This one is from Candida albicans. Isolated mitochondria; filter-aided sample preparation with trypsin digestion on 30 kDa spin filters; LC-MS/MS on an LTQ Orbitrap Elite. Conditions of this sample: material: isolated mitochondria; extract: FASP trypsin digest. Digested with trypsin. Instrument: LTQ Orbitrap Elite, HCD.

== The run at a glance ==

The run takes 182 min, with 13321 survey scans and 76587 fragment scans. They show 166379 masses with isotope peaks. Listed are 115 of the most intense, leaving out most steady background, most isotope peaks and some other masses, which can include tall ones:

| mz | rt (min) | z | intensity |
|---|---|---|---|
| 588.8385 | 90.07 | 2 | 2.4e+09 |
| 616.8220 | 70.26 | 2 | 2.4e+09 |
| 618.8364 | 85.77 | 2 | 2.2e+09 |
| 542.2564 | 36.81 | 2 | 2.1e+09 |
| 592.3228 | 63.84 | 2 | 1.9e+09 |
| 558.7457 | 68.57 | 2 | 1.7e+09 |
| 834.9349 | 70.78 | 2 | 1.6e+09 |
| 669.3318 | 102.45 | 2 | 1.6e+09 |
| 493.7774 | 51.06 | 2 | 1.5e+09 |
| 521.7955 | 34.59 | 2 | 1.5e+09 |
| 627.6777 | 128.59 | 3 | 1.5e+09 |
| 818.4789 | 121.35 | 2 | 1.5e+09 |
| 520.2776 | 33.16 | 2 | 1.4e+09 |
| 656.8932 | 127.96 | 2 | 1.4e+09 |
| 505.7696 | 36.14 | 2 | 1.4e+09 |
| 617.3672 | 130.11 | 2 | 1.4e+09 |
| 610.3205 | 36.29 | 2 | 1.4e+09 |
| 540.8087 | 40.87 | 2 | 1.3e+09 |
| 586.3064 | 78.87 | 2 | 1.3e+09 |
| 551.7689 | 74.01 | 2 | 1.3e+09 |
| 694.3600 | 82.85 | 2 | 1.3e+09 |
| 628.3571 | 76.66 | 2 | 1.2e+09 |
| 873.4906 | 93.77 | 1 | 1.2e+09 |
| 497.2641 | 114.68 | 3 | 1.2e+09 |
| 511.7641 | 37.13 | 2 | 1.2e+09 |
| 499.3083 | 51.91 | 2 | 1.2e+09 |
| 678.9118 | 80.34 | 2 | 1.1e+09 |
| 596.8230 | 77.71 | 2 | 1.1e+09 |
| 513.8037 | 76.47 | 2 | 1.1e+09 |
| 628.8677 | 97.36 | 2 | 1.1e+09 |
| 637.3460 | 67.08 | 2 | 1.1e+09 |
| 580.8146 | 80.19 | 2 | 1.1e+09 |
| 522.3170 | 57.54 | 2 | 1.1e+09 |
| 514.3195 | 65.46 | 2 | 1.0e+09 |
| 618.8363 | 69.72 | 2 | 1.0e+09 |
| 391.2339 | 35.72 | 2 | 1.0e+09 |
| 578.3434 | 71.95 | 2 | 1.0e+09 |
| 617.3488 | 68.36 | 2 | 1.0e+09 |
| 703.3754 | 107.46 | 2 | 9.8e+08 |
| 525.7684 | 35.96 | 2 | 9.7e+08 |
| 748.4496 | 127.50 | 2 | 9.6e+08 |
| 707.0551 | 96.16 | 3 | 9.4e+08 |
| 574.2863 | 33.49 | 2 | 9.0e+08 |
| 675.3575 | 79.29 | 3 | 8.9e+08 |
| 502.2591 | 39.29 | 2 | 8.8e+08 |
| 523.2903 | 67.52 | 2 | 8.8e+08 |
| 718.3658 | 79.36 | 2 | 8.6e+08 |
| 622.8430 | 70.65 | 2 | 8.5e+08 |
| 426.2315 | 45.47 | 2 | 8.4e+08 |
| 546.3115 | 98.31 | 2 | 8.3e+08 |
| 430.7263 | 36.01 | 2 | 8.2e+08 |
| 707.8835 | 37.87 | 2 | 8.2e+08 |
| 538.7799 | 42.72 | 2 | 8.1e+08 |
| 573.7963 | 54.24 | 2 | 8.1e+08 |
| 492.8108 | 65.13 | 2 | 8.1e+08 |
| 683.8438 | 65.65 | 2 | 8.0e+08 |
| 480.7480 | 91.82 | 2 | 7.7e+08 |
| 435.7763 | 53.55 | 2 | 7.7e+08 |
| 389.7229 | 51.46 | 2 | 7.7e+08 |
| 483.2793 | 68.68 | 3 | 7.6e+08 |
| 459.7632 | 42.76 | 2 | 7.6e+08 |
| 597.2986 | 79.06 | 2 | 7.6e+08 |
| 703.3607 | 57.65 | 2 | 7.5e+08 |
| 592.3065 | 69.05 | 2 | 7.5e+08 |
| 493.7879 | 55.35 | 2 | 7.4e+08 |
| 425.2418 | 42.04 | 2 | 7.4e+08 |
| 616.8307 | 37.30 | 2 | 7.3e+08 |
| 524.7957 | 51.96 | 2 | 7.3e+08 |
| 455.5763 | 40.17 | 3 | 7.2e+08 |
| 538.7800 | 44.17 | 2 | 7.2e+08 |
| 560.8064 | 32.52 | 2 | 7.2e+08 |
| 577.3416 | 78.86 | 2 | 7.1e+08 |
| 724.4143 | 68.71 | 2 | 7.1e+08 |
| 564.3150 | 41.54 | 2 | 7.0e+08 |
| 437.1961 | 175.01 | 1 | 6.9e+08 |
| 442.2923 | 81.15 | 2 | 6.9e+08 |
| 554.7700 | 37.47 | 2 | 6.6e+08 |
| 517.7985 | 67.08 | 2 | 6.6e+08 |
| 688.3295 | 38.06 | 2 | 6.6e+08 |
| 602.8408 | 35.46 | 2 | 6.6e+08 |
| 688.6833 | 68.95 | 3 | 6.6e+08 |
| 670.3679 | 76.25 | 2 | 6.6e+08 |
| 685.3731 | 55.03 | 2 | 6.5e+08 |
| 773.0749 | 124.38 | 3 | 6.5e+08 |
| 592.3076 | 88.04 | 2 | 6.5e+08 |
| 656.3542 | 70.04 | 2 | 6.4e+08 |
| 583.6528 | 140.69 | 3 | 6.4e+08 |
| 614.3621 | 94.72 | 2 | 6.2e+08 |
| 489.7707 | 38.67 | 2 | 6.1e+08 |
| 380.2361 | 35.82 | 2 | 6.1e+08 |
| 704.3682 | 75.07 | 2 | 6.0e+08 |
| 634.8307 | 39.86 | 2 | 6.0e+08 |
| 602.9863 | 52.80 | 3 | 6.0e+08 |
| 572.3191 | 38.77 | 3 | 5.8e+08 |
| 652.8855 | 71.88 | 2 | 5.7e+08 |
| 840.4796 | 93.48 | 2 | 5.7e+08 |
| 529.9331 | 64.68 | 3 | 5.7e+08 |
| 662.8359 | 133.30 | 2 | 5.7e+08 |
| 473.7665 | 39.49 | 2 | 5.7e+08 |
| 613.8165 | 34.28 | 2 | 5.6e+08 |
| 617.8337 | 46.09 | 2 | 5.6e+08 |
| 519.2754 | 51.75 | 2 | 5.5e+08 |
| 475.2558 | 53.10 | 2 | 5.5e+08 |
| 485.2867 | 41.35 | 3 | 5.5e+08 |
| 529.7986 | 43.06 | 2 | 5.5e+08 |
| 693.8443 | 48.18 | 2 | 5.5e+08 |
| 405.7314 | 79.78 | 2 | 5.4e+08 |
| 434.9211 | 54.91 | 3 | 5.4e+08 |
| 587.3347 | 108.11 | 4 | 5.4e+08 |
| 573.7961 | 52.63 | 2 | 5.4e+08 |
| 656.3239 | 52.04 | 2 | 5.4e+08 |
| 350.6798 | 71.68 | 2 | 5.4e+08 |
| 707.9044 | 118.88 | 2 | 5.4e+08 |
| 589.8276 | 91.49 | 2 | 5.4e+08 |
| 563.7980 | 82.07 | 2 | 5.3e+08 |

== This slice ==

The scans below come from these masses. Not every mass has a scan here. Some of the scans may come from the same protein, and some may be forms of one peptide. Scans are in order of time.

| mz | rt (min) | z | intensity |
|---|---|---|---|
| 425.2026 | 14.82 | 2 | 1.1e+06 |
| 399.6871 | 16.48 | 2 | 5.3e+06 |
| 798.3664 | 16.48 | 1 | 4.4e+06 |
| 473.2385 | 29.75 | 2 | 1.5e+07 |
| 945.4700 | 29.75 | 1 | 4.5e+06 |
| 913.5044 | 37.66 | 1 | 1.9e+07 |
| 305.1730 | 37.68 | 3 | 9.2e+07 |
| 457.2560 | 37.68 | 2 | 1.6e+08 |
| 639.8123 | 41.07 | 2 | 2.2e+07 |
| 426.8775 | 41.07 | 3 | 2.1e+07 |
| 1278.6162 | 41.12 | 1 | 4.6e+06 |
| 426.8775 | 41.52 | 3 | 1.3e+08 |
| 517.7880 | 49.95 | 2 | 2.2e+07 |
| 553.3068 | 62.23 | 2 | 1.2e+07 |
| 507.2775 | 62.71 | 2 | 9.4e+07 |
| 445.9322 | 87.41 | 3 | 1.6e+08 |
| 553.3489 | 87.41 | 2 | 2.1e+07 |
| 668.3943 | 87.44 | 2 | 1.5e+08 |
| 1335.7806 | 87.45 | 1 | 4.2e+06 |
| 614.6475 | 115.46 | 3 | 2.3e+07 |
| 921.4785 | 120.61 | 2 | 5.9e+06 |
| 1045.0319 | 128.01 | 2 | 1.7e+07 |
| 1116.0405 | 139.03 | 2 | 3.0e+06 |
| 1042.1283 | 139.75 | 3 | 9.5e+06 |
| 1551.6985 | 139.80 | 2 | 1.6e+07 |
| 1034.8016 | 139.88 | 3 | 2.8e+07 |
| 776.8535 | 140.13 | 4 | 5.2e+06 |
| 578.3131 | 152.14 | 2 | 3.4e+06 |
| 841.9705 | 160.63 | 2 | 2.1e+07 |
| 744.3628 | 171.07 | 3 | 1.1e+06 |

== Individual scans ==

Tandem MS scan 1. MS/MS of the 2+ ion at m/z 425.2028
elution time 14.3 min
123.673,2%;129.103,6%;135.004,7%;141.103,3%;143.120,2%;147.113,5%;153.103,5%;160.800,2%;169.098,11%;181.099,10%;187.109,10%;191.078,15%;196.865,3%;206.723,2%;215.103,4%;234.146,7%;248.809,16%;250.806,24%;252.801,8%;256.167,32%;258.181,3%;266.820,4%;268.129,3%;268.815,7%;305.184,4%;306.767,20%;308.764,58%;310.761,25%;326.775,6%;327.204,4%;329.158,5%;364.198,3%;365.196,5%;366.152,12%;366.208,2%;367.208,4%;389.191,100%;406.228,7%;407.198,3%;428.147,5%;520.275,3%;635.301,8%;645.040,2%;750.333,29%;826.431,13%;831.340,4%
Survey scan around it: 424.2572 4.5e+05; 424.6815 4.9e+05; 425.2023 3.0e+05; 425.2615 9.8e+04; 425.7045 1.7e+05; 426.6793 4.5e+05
Peak annotations:
mz,ion
147.113,y1
234.146,y2
305.184,y3
406.228,y4
520.275,y5
635.301,y6
750.333,y7
215.103,b2
129.103,y1-H2O
187.109,a2
Sequence: VDDNTASK
P(correct): 99%
From: Cytochrome c peroxidase, mitochondrial (CCP1, Q5AEN1)

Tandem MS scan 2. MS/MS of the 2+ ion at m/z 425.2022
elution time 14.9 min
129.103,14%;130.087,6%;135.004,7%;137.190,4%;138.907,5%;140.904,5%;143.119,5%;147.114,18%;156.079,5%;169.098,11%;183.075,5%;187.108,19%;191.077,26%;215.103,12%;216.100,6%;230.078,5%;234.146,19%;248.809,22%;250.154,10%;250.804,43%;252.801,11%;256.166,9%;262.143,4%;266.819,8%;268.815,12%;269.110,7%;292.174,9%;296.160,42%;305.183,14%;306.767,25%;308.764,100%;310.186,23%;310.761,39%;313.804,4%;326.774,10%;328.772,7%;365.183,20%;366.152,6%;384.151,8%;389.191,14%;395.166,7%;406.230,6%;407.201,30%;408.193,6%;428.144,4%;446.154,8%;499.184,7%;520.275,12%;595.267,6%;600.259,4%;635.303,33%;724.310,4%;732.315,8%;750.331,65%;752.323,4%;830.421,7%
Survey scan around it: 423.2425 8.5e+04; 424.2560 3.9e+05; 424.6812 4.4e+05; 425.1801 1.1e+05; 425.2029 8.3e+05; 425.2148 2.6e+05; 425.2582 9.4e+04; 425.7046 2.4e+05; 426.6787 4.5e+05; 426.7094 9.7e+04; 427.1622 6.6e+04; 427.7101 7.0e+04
Same precursor as scan 1. Recurring here: scan 1's b2, y1, y2, y3, y4, y5, y6 and y7.
Peak annotations:
mz,ion
147.114,y1
234.146,y2
305.183,y3
406.230,y4
520.275,y5
635.303,y6
750.331,y7
215.103,b2
129.103,y1-H2O
130.087,y1-NH3
732.315,y7-H2O
187.108,a2
446.154,DDNT internal
Sequence: VDDNTASK
P(correct): 99%
From: Cytochrome c peroxidase, mitochondrial (CCP1, Q5AEN1)

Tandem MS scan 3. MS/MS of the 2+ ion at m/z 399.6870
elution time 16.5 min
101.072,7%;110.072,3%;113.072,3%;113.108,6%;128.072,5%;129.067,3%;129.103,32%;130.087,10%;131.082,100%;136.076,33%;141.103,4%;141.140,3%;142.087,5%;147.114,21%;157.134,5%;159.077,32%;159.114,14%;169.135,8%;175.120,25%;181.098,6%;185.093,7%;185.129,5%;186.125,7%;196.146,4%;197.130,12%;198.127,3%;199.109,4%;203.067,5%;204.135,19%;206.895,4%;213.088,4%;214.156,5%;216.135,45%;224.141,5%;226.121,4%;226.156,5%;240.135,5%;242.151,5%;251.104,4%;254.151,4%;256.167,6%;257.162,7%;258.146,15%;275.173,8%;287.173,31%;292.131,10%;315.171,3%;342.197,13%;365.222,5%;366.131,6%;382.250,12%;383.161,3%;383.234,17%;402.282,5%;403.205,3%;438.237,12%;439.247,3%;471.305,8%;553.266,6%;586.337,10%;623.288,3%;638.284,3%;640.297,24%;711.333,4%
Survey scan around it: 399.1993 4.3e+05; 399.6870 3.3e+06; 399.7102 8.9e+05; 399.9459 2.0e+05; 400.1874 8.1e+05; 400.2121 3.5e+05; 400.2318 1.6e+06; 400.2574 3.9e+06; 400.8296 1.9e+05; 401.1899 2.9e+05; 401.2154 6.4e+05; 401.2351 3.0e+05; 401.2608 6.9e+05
Peak annotations:
mz,ion
147.114,y1
275.173,y2
438.237,y3
553.266,y4
640.297,y5
711.333,y6
159.077,b2
129.103,y1-H2O
130.087,y1-NH3
257.162,y2-H2O
258.146,y2-NH3
131.082,a2
366.131,SDY internal
101.072,immonium Q
136.076,immonium Y
Sequence: SASDYQK
P(correct): 99%
From: Cytochrome c peroxidase, mitochondrial (CCP1, Q5AEN1)

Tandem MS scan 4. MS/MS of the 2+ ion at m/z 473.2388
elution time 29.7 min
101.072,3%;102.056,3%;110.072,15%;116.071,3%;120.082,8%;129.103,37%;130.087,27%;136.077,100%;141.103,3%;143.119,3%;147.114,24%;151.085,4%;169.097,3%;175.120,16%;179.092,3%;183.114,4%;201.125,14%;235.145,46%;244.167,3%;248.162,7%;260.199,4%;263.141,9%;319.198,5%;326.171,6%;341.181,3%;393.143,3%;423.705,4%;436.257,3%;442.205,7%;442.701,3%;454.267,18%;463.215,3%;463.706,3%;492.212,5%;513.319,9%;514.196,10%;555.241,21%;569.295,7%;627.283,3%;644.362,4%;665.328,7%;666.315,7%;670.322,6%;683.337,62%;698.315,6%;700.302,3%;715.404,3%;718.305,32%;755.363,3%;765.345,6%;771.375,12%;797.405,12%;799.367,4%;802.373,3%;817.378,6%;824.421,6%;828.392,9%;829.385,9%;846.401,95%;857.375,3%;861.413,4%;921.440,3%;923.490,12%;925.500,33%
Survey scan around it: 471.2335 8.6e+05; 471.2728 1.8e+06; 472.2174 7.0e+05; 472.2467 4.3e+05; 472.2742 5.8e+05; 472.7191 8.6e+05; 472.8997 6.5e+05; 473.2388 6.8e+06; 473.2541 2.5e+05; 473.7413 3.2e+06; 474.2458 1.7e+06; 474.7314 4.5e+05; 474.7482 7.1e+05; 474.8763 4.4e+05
Peak annotations:
mz,ion
147.114,y1
248.162,y2
319.198,y3
569.295,y5
683.337,y6
846.401,y7
423.705,y7 2+
263.141,b2
514.196,b4
627.283,b5
698.315,b6
799.367,b7
129.103,y1-H2O
130.087,y1-NH3
665.328,y6-H2O
666.315,y6-NH3
828.392,y7-H2O
235.145,a2
670.322,a6
771.375,a7
136.077,immonium Y
Sequence: VYNDIATK with a sodium ion in place of a proton (+21.982 Da); the site is not settled
P(correct): 90%
From: Cytochrome c peroxidase, mitochondrial (CCP1, Q5AEN1)

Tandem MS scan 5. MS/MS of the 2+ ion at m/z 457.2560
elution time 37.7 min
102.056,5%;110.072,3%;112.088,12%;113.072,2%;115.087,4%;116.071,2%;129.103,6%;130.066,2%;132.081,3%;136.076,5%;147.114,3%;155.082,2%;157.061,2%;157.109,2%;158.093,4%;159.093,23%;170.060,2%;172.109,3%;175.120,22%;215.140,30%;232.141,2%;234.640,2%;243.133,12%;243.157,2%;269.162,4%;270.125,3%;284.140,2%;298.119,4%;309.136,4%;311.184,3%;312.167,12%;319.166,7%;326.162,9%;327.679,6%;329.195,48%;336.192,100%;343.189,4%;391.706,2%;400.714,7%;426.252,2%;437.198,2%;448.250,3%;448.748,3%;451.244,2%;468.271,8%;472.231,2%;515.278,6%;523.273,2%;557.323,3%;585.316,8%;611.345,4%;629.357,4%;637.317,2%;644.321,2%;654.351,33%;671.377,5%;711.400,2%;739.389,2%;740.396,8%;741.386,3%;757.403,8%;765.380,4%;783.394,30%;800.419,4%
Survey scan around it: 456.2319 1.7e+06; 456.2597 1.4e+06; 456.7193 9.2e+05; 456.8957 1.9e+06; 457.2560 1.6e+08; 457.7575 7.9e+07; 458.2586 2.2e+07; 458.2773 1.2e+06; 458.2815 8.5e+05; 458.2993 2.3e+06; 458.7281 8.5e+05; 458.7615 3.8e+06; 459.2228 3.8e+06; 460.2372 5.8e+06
Peak annotations:
mz,ion
175.120,y1
232.141,y2
329.195,y3
671.377,y5
336.192,y5 2+
800.419,y6
400.714,y6 2+
243.133,b2
585.316,b4
739.389,b6
157.109,y1-H2O
158.093,y1-NH3
311.184,y3-H2O
312.167,y3-NH3
468.271,y4-NH3
234.640,y4-NH3 2+
654.351,y5-NH3
327.679,y5-NH3 2+
783.394,y6-NH3
391.706,y6-H2O 2+
215.140,a2
557.323,a4
711.400,a6
448.250,p-H2O 2+
155.082,PG internal
343.189,WR internal
472.231,EWR internal
102.056,immonium E
112.088,immonium R-NH3
159.093,immonium W
Sequence: IEWRPGR
P(correct): 99%
From: Cytochrome c peroxidase, mitochondrial (CCP1, Q5AEN1)

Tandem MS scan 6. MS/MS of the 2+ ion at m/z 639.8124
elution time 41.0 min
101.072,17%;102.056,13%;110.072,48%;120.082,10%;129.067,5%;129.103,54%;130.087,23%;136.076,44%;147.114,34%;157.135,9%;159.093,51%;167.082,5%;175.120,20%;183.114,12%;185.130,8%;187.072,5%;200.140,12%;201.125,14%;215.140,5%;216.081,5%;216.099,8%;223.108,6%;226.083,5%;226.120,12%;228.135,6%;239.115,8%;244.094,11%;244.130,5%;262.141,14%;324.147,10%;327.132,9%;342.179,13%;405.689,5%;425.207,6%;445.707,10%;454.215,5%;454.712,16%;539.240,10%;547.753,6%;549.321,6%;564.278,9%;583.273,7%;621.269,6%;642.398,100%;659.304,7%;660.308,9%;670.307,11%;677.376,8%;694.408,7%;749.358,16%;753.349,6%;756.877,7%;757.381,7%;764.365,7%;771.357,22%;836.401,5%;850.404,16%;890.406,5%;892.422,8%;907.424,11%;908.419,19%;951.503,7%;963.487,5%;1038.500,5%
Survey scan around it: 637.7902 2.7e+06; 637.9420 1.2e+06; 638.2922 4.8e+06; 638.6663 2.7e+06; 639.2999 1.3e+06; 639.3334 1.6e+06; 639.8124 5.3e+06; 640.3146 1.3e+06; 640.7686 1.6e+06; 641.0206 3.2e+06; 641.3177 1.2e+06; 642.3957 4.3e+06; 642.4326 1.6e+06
Peak annotations:
mz,ion
147.114,y1
262.141,y2
425.207,y3
583.273,y5
670.307,y6
771.357,y7
908.419,y8
454.712,y8 2+
547.753,y9 2+
185.130,b2
129.103,y1-H2O
130.087,y1-NH3
244.130,y2-H2O
753.349,y7-H2O
890.406,y8-H2O
445.707,y8-H2O 2+
539.240,y9-NH3 2+
157.135,a2
239.115,HT internal
324.147,WH internal
110.072,immonium H
136.076,immonium Y
159.093,immonium W
Sequence: LAWHTSGTYDK
P(correct): 99%
From: Cytochrome c peroxidase, mitochondrial (CCP1, Q5AEN1)

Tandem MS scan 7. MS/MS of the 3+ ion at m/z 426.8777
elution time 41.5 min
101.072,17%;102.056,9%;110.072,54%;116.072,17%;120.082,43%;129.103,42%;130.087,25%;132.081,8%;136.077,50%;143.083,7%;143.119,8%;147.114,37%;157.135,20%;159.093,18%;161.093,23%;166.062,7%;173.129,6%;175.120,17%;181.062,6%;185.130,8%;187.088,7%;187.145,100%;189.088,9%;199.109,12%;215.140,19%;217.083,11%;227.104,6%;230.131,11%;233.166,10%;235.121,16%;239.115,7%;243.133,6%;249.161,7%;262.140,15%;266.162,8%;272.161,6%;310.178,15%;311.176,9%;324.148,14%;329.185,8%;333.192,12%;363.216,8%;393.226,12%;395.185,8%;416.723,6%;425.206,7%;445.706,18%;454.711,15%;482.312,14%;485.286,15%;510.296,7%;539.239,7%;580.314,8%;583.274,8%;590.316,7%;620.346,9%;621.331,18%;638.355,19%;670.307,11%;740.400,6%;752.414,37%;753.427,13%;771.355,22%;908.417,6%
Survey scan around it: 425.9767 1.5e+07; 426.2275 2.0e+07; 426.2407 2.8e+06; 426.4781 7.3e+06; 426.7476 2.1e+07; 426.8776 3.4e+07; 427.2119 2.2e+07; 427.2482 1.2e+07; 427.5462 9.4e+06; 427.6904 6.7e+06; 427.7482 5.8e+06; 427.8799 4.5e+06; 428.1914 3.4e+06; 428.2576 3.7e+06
Same neutral mass as scan 6, in a different charge state and at about the same time. Shared peaks include scan 6's y1, y2, y3, y5, y6, y7, y8 and y8 2+.
Peak annotations:
mz,ion
147.114,y1
262.140,y2
425.206,y3
583.274,y5
670.307,y6
771.355,y7
908.417,y8
454.711,y8 2+
185.130,b2
129.103,y1-H2O
130.087,y1-NH3
445.706,y8-H2O 2+
539.239,y9-NH3 2+
157.135,a2
395.185,AWH internal
110.072,immonium H
136.077,immonium Y
159.093,immonium W
Sequence: LAWHTSGTYDK
P(correct): 99%
From: Cytochrome c peroxidase, mitochondrial (CCP1, Q5AEN1)

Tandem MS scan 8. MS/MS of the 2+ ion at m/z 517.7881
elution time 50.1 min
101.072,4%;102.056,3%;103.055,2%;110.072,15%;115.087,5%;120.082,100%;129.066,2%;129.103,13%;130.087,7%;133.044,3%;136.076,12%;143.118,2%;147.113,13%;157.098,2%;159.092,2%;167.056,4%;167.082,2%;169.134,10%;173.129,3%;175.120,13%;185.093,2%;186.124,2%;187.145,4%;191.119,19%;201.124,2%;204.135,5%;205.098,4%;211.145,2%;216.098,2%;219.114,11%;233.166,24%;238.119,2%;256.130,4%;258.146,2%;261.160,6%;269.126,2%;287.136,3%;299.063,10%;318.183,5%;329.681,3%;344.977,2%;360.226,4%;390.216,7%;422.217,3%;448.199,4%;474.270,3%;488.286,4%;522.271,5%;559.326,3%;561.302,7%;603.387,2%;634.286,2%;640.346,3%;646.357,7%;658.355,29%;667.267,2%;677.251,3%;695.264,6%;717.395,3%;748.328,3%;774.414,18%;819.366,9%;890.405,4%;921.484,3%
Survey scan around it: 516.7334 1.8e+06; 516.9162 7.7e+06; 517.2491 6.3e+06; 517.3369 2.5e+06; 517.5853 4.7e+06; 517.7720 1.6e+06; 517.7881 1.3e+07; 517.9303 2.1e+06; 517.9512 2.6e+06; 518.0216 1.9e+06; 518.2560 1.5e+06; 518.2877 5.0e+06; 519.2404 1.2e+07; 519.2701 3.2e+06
Peak annotations:
mz,ion
147.113,y1
360.226,y3
488.286,y5
559.326,y6
646.357,y7
717.395,y8
774.414,y9
921.484,y10
261.160,b2
318.183,b3
129.103,y1-H2O
130.087,y1-NH3
233.166,a2
101.072,GA-CO internal
129.066,GA internal
205.098,FG internal
216.098,GAS internal
287.136,GASA internal
120.082,immonium F
Sequence: LFGASAGANVK
P(correct): 99%
From: Cytochrome c peroxidase, mitochondrial (CCP1, Q5AEN1)

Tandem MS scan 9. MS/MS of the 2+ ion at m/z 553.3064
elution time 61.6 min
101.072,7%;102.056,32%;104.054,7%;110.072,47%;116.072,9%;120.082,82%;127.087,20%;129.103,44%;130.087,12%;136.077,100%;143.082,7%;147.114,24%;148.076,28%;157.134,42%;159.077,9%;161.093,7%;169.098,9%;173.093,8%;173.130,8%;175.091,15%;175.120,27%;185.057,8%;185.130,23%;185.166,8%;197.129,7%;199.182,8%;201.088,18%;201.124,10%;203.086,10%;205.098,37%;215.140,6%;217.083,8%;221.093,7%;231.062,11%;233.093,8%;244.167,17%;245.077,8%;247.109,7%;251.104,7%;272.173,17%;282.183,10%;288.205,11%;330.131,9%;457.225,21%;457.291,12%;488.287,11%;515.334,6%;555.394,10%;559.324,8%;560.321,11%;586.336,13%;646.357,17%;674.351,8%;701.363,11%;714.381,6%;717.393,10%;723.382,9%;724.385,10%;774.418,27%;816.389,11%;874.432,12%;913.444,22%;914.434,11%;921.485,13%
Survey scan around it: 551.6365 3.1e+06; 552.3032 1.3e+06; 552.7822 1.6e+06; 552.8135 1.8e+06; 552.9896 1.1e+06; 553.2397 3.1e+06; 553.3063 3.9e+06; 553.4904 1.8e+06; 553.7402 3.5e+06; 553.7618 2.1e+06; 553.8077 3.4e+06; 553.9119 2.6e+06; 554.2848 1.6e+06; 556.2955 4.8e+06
Against scan 8, this peptide measures about 71.04 Da heavier. Recurring here: that scan's y1, y5, y6, y7, y8, y9 and y10.
Peak annotations:
mz,ion
147.114,y1
488.287,y5
559.324,y6
646.357,y7
717.393,y8
774.418,y9
921.485,y10
185.130,b2
129.103,y1-H2O
130.087,y1-NH3
157.134,a2
120.082,immonium F
Sequence: ALFGASAGANVK
P(correct): 99%
From: Cytochrome c peroxidase, mitochondrial (CCP1, Q5AEN1)

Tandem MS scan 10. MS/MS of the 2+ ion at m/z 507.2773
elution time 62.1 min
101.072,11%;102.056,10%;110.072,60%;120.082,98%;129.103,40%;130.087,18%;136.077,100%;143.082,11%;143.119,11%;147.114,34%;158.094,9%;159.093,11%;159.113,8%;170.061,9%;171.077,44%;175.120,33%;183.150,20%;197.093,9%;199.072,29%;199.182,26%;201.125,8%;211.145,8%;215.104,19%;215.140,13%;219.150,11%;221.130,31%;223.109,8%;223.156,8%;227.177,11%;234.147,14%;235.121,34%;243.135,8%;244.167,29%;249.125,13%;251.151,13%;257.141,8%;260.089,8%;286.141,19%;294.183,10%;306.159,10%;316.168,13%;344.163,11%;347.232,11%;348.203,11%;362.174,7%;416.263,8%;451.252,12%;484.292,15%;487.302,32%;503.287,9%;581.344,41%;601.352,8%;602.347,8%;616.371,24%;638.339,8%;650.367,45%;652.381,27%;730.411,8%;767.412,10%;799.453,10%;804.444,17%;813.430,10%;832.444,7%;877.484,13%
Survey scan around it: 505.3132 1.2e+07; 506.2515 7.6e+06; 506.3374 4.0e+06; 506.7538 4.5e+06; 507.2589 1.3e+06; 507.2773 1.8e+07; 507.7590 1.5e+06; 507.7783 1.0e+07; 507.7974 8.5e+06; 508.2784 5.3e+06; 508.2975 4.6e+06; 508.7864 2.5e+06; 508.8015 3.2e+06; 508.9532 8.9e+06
Peak annotations:
mz,ion
147.114,y1
234.147,y2
347.232,y3
484.292,y4
581.344,y5
652.381,y6
799.453,y7
215.104,b2
362.174,b3
129.103,y1-H2O
130.087,y1-NH3
197.093,b2-H2O
344.163,b3-H2O
306.159,APH internal
316.168,FAP internal
348.203,PHI internal
110.072,immonium H
120.082,immonium F
Sequence: (ac)-ATFAPHISK
P(correct): 99%
From: Cytochrome c peroxidase, mitochondrial (CCP1, Q5AEN1)

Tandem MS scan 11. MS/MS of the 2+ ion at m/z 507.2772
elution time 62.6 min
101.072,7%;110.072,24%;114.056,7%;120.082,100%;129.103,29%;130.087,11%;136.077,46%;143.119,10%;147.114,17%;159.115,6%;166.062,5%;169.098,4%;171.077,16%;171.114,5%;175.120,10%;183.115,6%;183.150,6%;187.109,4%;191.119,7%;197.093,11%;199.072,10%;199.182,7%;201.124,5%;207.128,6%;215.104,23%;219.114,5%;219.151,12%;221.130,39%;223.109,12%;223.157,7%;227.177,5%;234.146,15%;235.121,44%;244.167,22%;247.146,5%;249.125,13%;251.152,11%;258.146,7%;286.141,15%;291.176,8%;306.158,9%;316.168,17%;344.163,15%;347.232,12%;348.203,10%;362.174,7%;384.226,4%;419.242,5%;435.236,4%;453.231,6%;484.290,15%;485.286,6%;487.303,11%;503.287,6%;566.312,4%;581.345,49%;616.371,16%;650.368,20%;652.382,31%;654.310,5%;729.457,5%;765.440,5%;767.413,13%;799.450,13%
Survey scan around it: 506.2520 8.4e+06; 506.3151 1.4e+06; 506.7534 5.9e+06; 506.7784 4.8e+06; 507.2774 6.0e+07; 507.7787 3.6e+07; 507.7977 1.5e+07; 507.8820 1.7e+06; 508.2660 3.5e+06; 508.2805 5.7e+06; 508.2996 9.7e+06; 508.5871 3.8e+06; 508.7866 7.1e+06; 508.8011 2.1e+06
The same precursor as scan 10. Shared peaks include that scan's b3, y1, y2, y3, y4, y5, y6 and y7.
Peak annotations:
mz,ion
147.114,y1
234.146,y2
347.232,y3
484.290,y4
581.345,y5
291.176,y5 2+
652.382,y6
799.450,y7
114.056,b1
215.104,b2
362.174,b3
129.103,y1-H2O
130.087,y1-NH3
197.093,b2-H2O
344.163,b3-H2O
187.109,a2
169.098,AP internal
183.115,IS-H2O internal
191.119,FA-CO internal
201.124,IS internal
219.114,FA internal
221.130,TF-CO internal
223.157,HI-CO internal
235.121,PH internal
249.125,TF internal
251.152,HI internal
306.158,APH internal
316.168,FAP internal
348.203,PHI internal
419.242,APHI internal
435.236,PHIS internal
453.231,FAPH internal
110.072,immonium H
120.082,immonium F
Sequence: (ac)-ATFAPHISK
P(correct): 99%
From: Cytochrome c peroxidase, mitochondrial (CCP1, Q5AEN1)

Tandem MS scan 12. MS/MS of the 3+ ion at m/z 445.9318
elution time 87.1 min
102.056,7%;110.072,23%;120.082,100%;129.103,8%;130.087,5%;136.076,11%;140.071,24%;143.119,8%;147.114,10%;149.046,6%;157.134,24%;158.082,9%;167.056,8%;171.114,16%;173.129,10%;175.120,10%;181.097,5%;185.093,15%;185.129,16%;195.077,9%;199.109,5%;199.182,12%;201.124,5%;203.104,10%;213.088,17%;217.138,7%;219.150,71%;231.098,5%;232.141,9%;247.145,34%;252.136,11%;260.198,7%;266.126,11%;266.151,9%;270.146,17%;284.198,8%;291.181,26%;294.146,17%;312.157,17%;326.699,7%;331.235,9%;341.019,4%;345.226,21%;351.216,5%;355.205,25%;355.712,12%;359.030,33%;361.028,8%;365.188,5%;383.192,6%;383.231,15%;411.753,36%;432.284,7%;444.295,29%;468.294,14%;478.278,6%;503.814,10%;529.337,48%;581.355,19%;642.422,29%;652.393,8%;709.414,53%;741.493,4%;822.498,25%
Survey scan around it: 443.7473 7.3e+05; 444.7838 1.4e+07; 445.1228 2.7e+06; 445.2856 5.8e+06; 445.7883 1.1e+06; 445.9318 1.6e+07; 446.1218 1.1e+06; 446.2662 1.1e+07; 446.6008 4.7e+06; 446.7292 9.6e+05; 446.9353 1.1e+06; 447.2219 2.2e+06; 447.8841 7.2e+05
Peak annotations:
mz,ion
175.120,y1
232.141,y2
345.226,y3
444.295,y4
581.355,y5
291.181,y5 2+
652.393,y6
326.699,y6 2+
709.414,y7
822.498,y8
411.753,y8 2+
468.294,y9 2+
503.814,y10 2+
231.098,b2
213.088,b2-H2O
312.157,b3-H2O
383.192,b4-H2O
102.056,a1
203.104,a2
266.126,GAH internal
284.198,VAL internal
110.072,immonium H
Sequence: ETVALLGAHVLGR
P(correct): 99%
From: Cytochrome c peroxidase, mitochondrial (CCP1, Q5AEN1)
Apparently also in the isolation window: FVIPTALK, charge 2, m/z 444.78; its peaks: y1 147.114, b2 247.145, y2 260.198, y3 331.235, y4 432.284, y5 529.337, y6 642.422, y7 741.493

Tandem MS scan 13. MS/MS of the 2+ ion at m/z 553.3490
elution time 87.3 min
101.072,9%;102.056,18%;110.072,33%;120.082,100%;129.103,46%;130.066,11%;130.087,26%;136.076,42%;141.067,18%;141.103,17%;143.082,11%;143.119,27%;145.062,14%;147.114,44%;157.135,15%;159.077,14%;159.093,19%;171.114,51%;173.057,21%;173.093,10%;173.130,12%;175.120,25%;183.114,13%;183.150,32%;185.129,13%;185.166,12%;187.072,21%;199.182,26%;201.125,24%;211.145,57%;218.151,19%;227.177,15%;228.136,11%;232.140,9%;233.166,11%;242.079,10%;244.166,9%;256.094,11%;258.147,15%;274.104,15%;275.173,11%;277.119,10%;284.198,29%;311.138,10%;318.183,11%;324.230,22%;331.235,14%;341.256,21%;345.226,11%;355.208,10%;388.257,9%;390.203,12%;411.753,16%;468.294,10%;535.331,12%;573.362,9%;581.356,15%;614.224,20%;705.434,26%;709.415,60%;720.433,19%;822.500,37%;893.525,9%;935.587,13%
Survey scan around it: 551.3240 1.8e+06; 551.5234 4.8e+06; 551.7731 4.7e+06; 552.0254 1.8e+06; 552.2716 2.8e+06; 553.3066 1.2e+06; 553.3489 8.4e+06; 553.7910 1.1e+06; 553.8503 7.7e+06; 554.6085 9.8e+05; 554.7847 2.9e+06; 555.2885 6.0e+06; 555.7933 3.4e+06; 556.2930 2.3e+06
Against scan 12, this peptide measures about 230.09 Da lighter. The two peak together, so the shorter may have broken off the longer in the ion source. Recurring here: that scan's y1, y2, y3, y5, y7, y8, y8 2+ and y9 2+.
Peak annotations:
mz,ion
175.120,y1
232.140,y2
345.226,y3
581.356,y5
709.415,y7
355.208,y7 2+
822.500,y8
411.753,y8 2+
935.587,y9
468.294,y9 2+
171.114,b2
284.198,b3
318.183,y6-NH3 2+
143.119,a2
110.072,immonium H
Sequence: VALLGAHVLGR
P(correct): 99%
From: Cytochrome c peroxidase, mitochondrial (CCP1, Q5AEN1)

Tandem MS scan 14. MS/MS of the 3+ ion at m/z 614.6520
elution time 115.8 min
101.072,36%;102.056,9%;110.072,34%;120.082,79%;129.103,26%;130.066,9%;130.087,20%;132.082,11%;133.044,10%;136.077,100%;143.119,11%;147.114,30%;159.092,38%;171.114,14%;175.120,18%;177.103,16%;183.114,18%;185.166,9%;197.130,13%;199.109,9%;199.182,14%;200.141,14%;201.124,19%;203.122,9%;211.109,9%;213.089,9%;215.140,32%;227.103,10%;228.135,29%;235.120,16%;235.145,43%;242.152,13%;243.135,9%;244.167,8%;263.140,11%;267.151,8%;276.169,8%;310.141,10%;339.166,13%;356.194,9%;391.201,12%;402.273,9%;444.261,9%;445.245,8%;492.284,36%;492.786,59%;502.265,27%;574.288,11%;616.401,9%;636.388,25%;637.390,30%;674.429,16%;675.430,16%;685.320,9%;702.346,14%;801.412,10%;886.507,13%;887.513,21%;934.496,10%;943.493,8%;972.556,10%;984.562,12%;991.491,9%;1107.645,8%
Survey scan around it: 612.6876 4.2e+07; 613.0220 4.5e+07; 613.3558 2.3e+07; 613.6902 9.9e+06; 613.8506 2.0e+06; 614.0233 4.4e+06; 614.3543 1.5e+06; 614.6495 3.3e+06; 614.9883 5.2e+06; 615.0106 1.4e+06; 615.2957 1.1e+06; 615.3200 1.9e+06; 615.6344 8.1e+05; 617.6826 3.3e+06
Peak annotations:
mz,ion
147.114,y1
244.167,y2
445.245,y5
574.288,y6
702.346,y7
801.412,y8
943.493,y10
129.103,y1-H2O
130.087,y1-NH3
685.320,y7-NH3
101.072,immonium Q
102.056,immonium E
159.092,immonium W
Sequence: GDLWTLGGVAAVQESGGPK
P(correct): 90%
From: Cytochrome c peroxidase, mitochondrial (CCP1, Q5AEN1)

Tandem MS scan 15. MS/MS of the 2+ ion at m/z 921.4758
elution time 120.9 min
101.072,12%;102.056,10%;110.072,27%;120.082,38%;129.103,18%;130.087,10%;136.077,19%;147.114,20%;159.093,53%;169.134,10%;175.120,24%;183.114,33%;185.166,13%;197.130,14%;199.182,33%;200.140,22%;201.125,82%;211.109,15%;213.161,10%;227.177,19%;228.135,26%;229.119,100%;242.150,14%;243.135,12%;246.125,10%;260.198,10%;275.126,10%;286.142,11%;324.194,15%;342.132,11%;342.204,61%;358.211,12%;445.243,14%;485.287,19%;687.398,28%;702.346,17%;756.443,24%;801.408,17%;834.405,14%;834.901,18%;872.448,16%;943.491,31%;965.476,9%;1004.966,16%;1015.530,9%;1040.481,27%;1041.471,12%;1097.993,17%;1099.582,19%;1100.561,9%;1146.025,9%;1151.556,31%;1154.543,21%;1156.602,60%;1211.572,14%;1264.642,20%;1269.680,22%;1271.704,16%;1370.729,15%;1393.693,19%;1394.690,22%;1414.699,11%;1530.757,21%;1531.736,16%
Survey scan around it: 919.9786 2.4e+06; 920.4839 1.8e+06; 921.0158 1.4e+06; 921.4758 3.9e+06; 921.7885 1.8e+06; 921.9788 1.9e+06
Same neutral mass as scan 14, at another charge, but 5 min later. Shared peaks include scan 14's y1, y5, y7, y8 and y10.
Peak annotations:
mz,ion
147.114,y1
358.211,y4
445.243,y5
702.346,y7
801.408,y8
872.448,y9
943.491,y10
1099.582,y12
1156.602,y13
1269.680,y14
1370.729,y15
286.142,b3
129.103,y1-H2O
130.087,y1-NH3
228.135,LGG internal
242.150,VAA internal
101.072,immonium Q
102.056,immonium E
159.093,immonium W
Sequence: GDLWTLGGVAAVQESGGPK
P(correct): 99%
From: Cytochrome c peroxidase, mitochondrial (CCP1, Q5AEN1)

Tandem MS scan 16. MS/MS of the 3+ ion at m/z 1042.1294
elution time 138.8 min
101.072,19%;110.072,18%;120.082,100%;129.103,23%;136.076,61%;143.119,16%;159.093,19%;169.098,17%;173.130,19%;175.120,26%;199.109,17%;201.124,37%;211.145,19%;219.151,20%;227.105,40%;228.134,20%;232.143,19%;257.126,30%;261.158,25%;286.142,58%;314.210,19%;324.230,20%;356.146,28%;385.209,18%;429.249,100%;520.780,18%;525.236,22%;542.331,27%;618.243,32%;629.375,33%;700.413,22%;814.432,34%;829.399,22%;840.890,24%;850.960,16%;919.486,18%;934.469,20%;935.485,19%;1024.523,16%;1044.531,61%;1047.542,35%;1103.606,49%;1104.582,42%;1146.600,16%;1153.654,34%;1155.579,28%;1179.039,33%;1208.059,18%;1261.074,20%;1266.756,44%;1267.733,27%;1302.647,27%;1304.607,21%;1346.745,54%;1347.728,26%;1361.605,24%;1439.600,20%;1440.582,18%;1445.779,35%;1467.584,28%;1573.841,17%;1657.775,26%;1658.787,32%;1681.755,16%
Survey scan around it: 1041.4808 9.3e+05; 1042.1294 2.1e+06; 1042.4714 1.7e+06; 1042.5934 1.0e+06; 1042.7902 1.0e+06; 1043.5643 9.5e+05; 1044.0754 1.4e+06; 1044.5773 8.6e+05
Peak annotations: none
Sequence: not identified

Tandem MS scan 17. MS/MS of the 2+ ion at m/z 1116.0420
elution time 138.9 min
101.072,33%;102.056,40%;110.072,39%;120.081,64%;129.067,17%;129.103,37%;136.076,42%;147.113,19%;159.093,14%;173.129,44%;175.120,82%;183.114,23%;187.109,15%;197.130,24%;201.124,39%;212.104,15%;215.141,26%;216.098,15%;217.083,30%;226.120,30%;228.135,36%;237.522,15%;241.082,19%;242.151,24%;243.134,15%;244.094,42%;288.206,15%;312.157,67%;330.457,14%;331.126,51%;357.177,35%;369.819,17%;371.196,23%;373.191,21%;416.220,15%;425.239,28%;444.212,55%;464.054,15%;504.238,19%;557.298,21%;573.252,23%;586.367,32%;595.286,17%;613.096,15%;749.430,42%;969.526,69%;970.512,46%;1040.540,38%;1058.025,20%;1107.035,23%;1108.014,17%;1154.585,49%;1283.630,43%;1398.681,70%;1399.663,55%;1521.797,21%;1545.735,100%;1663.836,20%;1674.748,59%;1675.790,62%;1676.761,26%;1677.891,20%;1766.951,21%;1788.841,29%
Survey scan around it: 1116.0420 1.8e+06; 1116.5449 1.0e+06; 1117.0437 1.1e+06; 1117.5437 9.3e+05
Peak annotations:
mz,ion
175.120,y1
288.206,y2
586.367,y5
749.430,y6
969.526,y8
1040.540,y9
1154.585,y10
1283.630,y11
1398.681,y12
1545.735,y13
1674.748,y14
201.124,b2
444.212,b4
557.298,b5
183.114,b2-H2O
312.157,b3-H2O
173.129,a2
1107.035,p-H2O 2+
129.067,AG internal
215.141,LE-CO internal
216.098,EN-CO internal
217.083,SE internal
228.135,NL internal
242.151,QL internal
243.134,LE internal
244.094,EN internal
331.126,SEN internal
357.177,ENL internal
101.072,immonium Q
102.056,immonium E
120.081,immonium F
136.076,immonium Y
Sequence: ISENLEFDENAGYYGQLLR
P(correct): 99%
From: Cytochrome c peroxidase, mitochondrial (CCP1, Q5AEN1)

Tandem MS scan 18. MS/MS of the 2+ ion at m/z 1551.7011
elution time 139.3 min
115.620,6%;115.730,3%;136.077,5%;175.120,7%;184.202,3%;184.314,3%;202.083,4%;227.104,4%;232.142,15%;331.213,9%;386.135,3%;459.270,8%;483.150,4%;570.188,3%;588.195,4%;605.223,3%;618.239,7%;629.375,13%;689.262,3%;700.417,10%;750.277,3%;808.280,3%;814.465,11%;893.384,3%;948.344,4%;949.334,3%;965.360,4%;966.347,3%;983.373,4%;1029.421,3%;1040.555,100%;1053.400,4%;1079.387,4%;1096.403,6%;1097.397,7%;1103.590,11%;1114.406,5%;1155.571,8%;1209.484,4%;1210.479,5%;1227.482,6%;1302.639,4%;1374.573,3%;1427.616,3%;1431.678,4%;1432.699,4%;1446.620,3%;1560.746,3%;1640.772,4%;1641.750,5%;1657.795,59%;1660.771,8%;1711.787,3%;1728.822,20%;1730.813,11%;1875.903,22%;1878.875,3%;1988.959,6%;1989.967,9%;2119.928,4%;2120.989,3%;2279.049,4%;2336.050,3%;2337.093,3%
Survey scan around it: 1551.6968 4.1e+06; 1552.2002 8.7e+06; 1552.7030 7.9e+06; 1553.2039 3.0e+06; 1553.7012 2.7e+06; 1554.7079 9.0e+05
Peak annotations:
mz,ion
175.120,y1
232.142,y2
331.213,y3
459.270,y4
629.375,y6
700.417,y7
814.465,y8
1040.555,y10
1155.571,y11
1302.639,y12
1431.678,y13
1560.746,y14
1657.795,y15
1728.822,y16
1875.903,y17
1988.959,y18
605.223,b7
983.373,b11
1114.406,b12
1227.482,b13
1374.573,b14
1640.772,y15-NH3
1711.787,y16-NH3
386.135,b4-H2O
588.195,b7-NH3
750.277,b8-H2O
808.280,b9-NH3
965.360,b11-H2O
966.347,b11-NH3
1096.403,b12-H2O
1097.397,b12-NH3
1209.484,b13-H2O
1210.479,b13-NH3
1427.616,b15-H2O
202.083,NS internal
227.104,PE internal
136.077,immonium Y
1989.967,y18 isotope
Sequence: SDNSGGSYGGTMIFAPEEFDPENAGLQVGR
P(correct): 99%
From: Cytochrome c peroxidase, mitochondrial (CCP1, Q5AEN1)

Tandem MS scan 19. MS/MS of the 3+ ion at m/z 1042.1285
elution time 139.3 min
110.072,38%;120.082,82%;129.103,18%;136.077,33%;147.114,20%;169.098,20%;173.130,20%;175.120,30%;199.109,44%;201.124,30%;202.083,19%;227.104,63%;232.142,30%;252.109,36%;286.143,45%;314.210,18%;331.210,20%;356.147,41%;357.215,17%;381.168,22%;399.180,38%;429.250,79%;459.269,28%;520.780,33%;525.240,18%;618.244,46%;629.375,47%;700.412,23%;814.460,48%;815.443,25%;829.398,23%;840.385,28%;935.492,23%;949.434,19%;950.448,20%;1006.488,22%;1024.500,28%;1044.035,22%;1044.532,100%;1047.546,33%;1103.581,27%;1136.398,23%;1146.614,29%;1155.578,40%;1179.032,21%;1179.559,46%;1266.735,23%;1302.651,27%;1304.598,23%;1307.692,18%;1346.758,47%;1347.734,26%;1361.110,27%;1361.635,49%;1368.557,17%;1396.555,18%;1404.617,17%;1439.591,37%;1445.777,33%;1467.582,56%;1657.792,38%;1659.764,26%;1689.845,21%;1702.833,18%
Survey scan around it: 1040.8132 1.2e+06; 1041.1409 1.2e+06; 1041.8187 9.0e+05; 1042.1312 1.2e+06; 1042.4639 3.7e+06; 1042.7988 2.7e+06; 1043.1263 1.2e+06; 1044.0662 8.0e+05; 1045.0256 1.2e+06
Peak annotations: none
Sequence: no confident match

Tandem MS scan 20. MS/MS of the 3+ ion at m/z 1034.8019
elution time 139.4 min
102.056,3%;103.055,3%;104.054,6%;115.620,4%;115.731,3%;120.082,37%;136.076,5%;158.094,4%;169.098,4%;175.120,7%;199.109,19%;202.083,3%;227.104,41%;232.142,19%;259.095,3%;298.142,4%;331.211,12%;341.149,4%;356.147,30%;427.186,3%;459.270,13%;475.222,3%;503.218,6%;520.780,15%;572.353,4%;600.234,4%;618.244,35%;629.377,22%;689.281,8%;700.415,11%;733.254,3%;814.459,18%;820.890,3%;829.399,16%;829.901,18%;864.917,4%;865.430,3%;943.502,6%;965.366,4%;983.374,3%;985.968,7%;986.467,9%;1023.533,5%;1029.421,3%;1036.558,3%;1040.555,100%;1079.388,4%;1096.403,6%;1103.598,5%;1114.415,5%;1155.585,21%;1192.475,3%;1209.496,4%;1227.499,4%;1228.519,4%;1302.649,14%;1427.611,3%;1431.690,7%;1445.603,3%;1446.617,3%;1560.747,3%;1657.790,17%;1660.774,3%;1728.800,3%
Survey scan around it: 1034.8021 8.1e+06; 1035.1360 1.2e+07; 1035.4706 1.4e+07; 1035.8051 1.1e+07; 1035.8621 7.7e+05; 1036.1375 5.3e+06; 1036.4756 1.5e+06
Same neutral mass as scan 18, at another charge and at about the same time. The peaks in common include scan 18's y7, y8, y10, y11, y12, y13, y14 and y15.
Peak annotations:
mz,ion
175.120,y1
232.142,y2
331.211,y3
459.270,y4
572.353,y5
629.377,y6
700.415,y7
814.459,y8
943.502,y9
1040.555,y10
520.780,y10 2+
1155.585,y11
1302.649,y12
1431.690,y13
1560.747,y14
1657.790,y15
829.399,y15 2+
864.917,y16 2+
983.374,b11
1114.415,b12
1227.499,b13
1445.603,b15
158.094,y1-NH3
1023.533,y10-NH3
820.890,y15-NH3 2+
965.366,b11-H2O
1096.403,b12-H2O
1209.496,b13-H2O
1427.611,b15-H2O
169.098,AP internal
199.109,PE-CO internal
202.083,NS internal
227.104,PE internal
259.095,EE internal
298.142,APE internal
341.149,PEN internal
356.147,PEE internal
427.186,APEE internal
503.218,PEEF internal
618.244,PEEFD internal
102.056,immonium E
104.054,immonium M
120.082,immonium F
136.076,immonium Y
829.901,y15 2+ isotope
1446.617,b15 isotope
Sequence: SDNSGGSYGGTMIFAPEEFDPENAGLQVGR
P(correct): 99%
From: Cytochrome c peroxidase, mitochondrial (CCP1, Q5AEN1)

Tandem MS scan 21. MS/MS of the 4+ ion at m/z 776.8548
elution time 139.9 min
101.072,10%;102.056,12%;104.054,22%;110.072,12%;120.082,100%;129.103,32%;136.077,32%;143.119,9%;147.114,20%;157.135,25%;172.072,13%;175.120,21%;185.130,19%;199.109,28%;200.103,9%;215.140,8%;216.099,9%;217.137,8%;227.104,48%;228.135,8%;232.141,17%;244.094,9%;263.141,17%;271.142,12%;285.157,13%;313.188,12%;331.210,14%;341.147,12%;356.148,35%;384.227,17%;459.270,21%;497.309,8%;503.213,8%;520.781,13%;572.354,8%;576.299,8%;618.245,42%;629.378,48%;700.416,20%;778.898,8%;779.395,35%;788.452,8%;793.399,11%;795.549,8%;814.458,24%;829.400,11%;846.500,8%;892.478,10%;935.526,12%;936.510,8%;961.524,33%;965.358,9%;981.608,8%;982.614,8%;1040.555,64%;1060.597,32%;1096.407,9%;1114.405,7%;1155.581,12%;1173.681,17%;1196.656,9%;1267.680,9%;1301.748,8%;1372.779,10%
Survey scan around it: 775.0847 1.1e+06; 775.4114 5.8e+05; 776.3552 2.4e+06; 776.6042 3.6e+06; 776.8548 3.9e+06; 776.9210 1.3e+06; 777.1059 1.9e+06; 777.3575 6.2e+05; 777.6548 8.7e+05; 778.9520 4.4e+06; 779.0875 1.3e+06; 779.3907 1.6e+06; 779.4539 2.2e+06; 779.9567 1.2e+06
Peak annotations:
mz,ion
175.120,y1
232.141,y2
331.210,y3
459.270,y4
572.354,y5
629.378,y6
700.416,y7
814.458,y8
1040.555,y10
520.781,y10 2+
1155.581,y11
829.400,y15 2+
965.358,b11-H2O
1096.407,b12-H2O
216.099,GGT internal
285.157,QVG internal
341.147,PEN internal
356.148,PEE internal
503.213,PEEF internal
618.245,PEEFD internal
101.072,immonium Q
102.056,immonium E
104.054,immonium M
120.082,immonium F
136.077,immonium Y
Sequence: SDNSGGSYGGTMIFAPEEFDPENAGLQVGR picked at isotope +2
P(correct): 90%
From: Cytochrome c peroxidase, mitochondrial (CCP1, Q5AEN1)

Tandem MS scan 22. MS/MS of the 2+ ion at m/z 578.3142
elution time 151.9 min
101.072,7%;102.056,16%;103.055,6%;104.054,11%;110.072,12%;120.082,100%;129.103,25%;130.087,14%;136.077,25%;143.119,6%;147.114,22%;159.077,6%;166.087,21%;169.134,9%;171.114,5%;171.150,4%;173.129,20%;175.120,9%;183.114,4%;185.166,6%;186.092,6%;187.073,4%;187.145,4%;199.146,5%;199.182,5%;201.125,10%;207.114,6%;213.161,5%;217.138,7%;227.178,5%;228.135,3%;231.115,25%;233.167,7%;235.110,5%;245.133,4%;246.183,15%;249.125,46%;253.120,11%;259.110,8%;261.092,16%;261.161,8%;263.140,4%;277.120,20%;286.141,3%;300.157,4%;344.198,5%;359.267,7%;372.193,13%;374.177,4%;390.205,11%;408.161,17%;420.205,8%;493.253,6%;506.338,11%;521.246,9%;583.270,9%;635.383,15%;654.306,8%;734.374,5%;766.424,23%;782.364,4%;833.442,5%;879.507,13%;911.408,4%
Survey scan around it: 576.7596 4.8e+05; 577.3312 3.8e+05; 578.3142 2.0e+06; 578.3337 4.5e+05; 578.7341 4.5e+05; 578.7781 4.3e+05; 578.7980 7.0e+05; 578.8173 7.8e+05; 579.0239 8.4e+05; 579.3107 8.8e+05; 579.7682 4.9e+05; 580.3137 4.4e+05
Peak annotations:
mz,ion
147.114,y1
246.183,y2
359.267,y3
506.338,y4
635.383,y5
766.424,y6
879.507,y7
277.120,b2
390.205,b3
521.246,b4
129.103,y1-H2O
130.087,y1-NH3
259.110,b2-H2O
372.193,b3-H2O
102.056,a1
249.125,a2
493.253,a4
185.166,LV-CO internal
213.161,LV internal
217.138,LM-CO internal
233.167,FL-CO internal
245.133,LM internal
261.092,ME internal
261.161,FL internal
374.177,LME internal
408.161,MEF internal
104.054,immonium M
120.082,immonium F
Sequence: EFLMEFLVK
P(correct): 99%
From: Cytochrome c peroxidase, mitochondrial (CCP1, Q5AEN1)

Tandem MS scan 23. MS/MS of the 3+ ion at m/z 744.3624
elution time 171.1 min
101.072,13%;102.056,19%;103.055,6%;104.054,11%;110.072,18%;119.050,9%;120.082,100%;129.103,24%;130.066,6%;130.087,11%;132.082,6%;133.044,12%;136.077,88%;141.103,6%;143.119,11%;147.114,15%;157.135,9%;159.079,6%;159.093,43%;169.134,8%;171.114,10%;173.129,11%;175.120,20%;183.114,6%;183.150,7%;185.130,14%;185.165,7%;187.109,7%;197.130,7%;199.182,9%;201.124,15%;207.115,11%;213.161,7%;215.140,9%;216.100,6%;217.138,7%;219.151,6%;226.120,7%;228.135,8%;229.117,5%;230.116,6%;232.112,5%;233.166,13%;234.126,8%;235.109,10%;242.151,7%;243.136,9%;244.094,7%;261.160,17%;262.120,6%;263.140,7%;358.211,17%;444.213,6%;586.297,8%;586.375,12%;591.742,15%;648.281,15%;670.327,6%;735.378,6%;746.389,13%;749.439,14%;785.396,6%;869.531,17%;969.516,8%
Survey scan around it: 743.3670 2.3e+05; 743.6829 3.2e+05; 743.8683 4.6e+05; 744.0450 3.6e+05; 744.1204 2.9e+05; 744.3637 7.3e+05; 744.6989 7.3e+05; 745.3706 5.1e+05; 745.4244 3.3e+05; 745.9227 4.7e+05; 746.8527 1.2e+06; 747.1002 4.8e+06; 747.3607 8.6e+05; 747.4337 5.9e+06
Same neutral mass as scan 17, in a different charge state, but 32 min later. Shared peaks include scan 17's b2, b4, y1, y5, y6 and y8.
Peak annotations:
mz,ion
175.120,y1
586.375,y5
749.439,y6
969.516,y8
201.124,b2
444.213,b4
183.114,b2-H2O
173.129,a2
101.072,immonium Q
102.056,immonium E
120.082,immonium F
136.077,immonium Y
Sequence: ISENLEFDENAGYYGQLLR
P(correct): 90%
From: Cytochrome c peroxidase, mitochondrial (CCP1, Q5AEN1)

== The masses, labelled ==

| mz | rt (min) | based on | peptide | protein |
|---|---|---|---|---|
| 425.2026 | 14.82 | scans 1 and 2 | VDDNTASK | CCP1 |
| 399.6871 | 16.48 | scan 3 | SASDYQK | CCP1 |
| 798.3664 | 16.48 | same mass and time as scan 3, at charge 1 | SASDYQK | CCP1 |
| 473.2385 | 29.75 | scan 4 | VYNDIATK and a sodium ion in place of a proton (+21.982 Da), position not fixed by the fragments | CCP1 |
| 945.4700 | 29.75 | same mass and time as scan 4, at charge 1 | VYNDIATK plus a sodium ion in place of a proton (+21.982 Da), site not determined | CCP1 |
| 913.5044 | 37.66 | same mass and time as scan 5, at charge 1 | IEWRPGR | CCP1 |
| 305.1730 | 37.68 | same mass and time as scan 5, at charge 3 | IEWRPGR | CCP1 |
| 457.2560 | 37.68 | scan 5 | IEWRPGR | CCP1 |
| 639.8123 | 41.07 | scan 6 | LAWHTSGTYDK | CCP1 |
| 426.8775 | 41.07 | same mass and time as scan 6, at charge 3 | LAWHTSGTYDK | CCP1 |
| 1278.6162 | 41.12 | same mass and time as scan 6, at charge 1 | LAWHTSGTYDK | CCP1 |
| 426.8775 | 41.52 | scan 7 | LAWHTSGTYDK | CCP1 |
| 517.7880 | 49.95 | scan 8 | LFGASAGANVK | CCP1 |
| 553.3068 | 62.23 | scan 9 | ALFGASAGANVK | CCP1 |
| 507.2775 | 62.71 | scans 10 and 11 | (ac)-ATFAPHISK | CCP1 |
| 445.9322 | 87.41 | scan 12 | ETVALLGAHVLGR | CCP1 |
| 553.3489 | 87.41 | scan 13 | VALLGAHVLGR | CCP1 |
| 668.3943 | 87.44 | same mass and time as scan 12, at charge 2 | ETVALLGAHVLGR | CCP1 |
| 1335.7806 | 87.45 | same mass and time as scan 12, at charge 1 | ETVALLGAHVLGR | CCP1 |
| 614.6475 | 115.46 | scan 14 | GDLWTLGGVAAVQESGGPK | CCP1 |
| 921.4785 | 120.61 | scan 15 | GDLWTLGGVAAVQESGGPK | CCP1 |
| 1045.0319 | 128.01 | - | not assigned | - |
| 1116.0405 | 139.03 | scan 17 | ISENLEFDENAGYYGQLLR | CCP1 |
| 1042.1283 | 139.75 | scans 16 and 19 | not assigned | - |
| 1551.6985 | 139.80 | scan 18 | SDNSGGSYGGTMIFAPEEFDPENAGLQVGR | CCP1 |
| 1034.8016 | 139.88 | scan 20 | SDNSGGSYGGTMIFAPEEFDPENAGLQVGR | CCP1 |
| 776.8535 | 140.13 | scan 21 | SDNSGGSYGGTMIFAPEEFDPENAGLQVGR picked at isotope +2 | CCP1 |
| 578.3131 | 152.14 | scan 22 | EFLMEFLVK | CCP1 |
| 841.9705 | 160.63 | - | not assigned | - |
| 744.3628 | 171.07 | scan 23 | ISENLEFDENAGYYGQLLR | CCP1 |

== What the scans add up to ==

- Scans 1, 2, 3, 4, 5, 6, 7, 8, 9, 10, 11, 12, 13, 14, 15, 17, 18, 20, 21, 22 and 23: 14 peptides of Cytochrome c peroxidase, mitochondrial (CCP1, Q5AEN1). These scans cover residues 2-10, 66-77, 86-169, 176-209 and 239-251 of its 366 residues.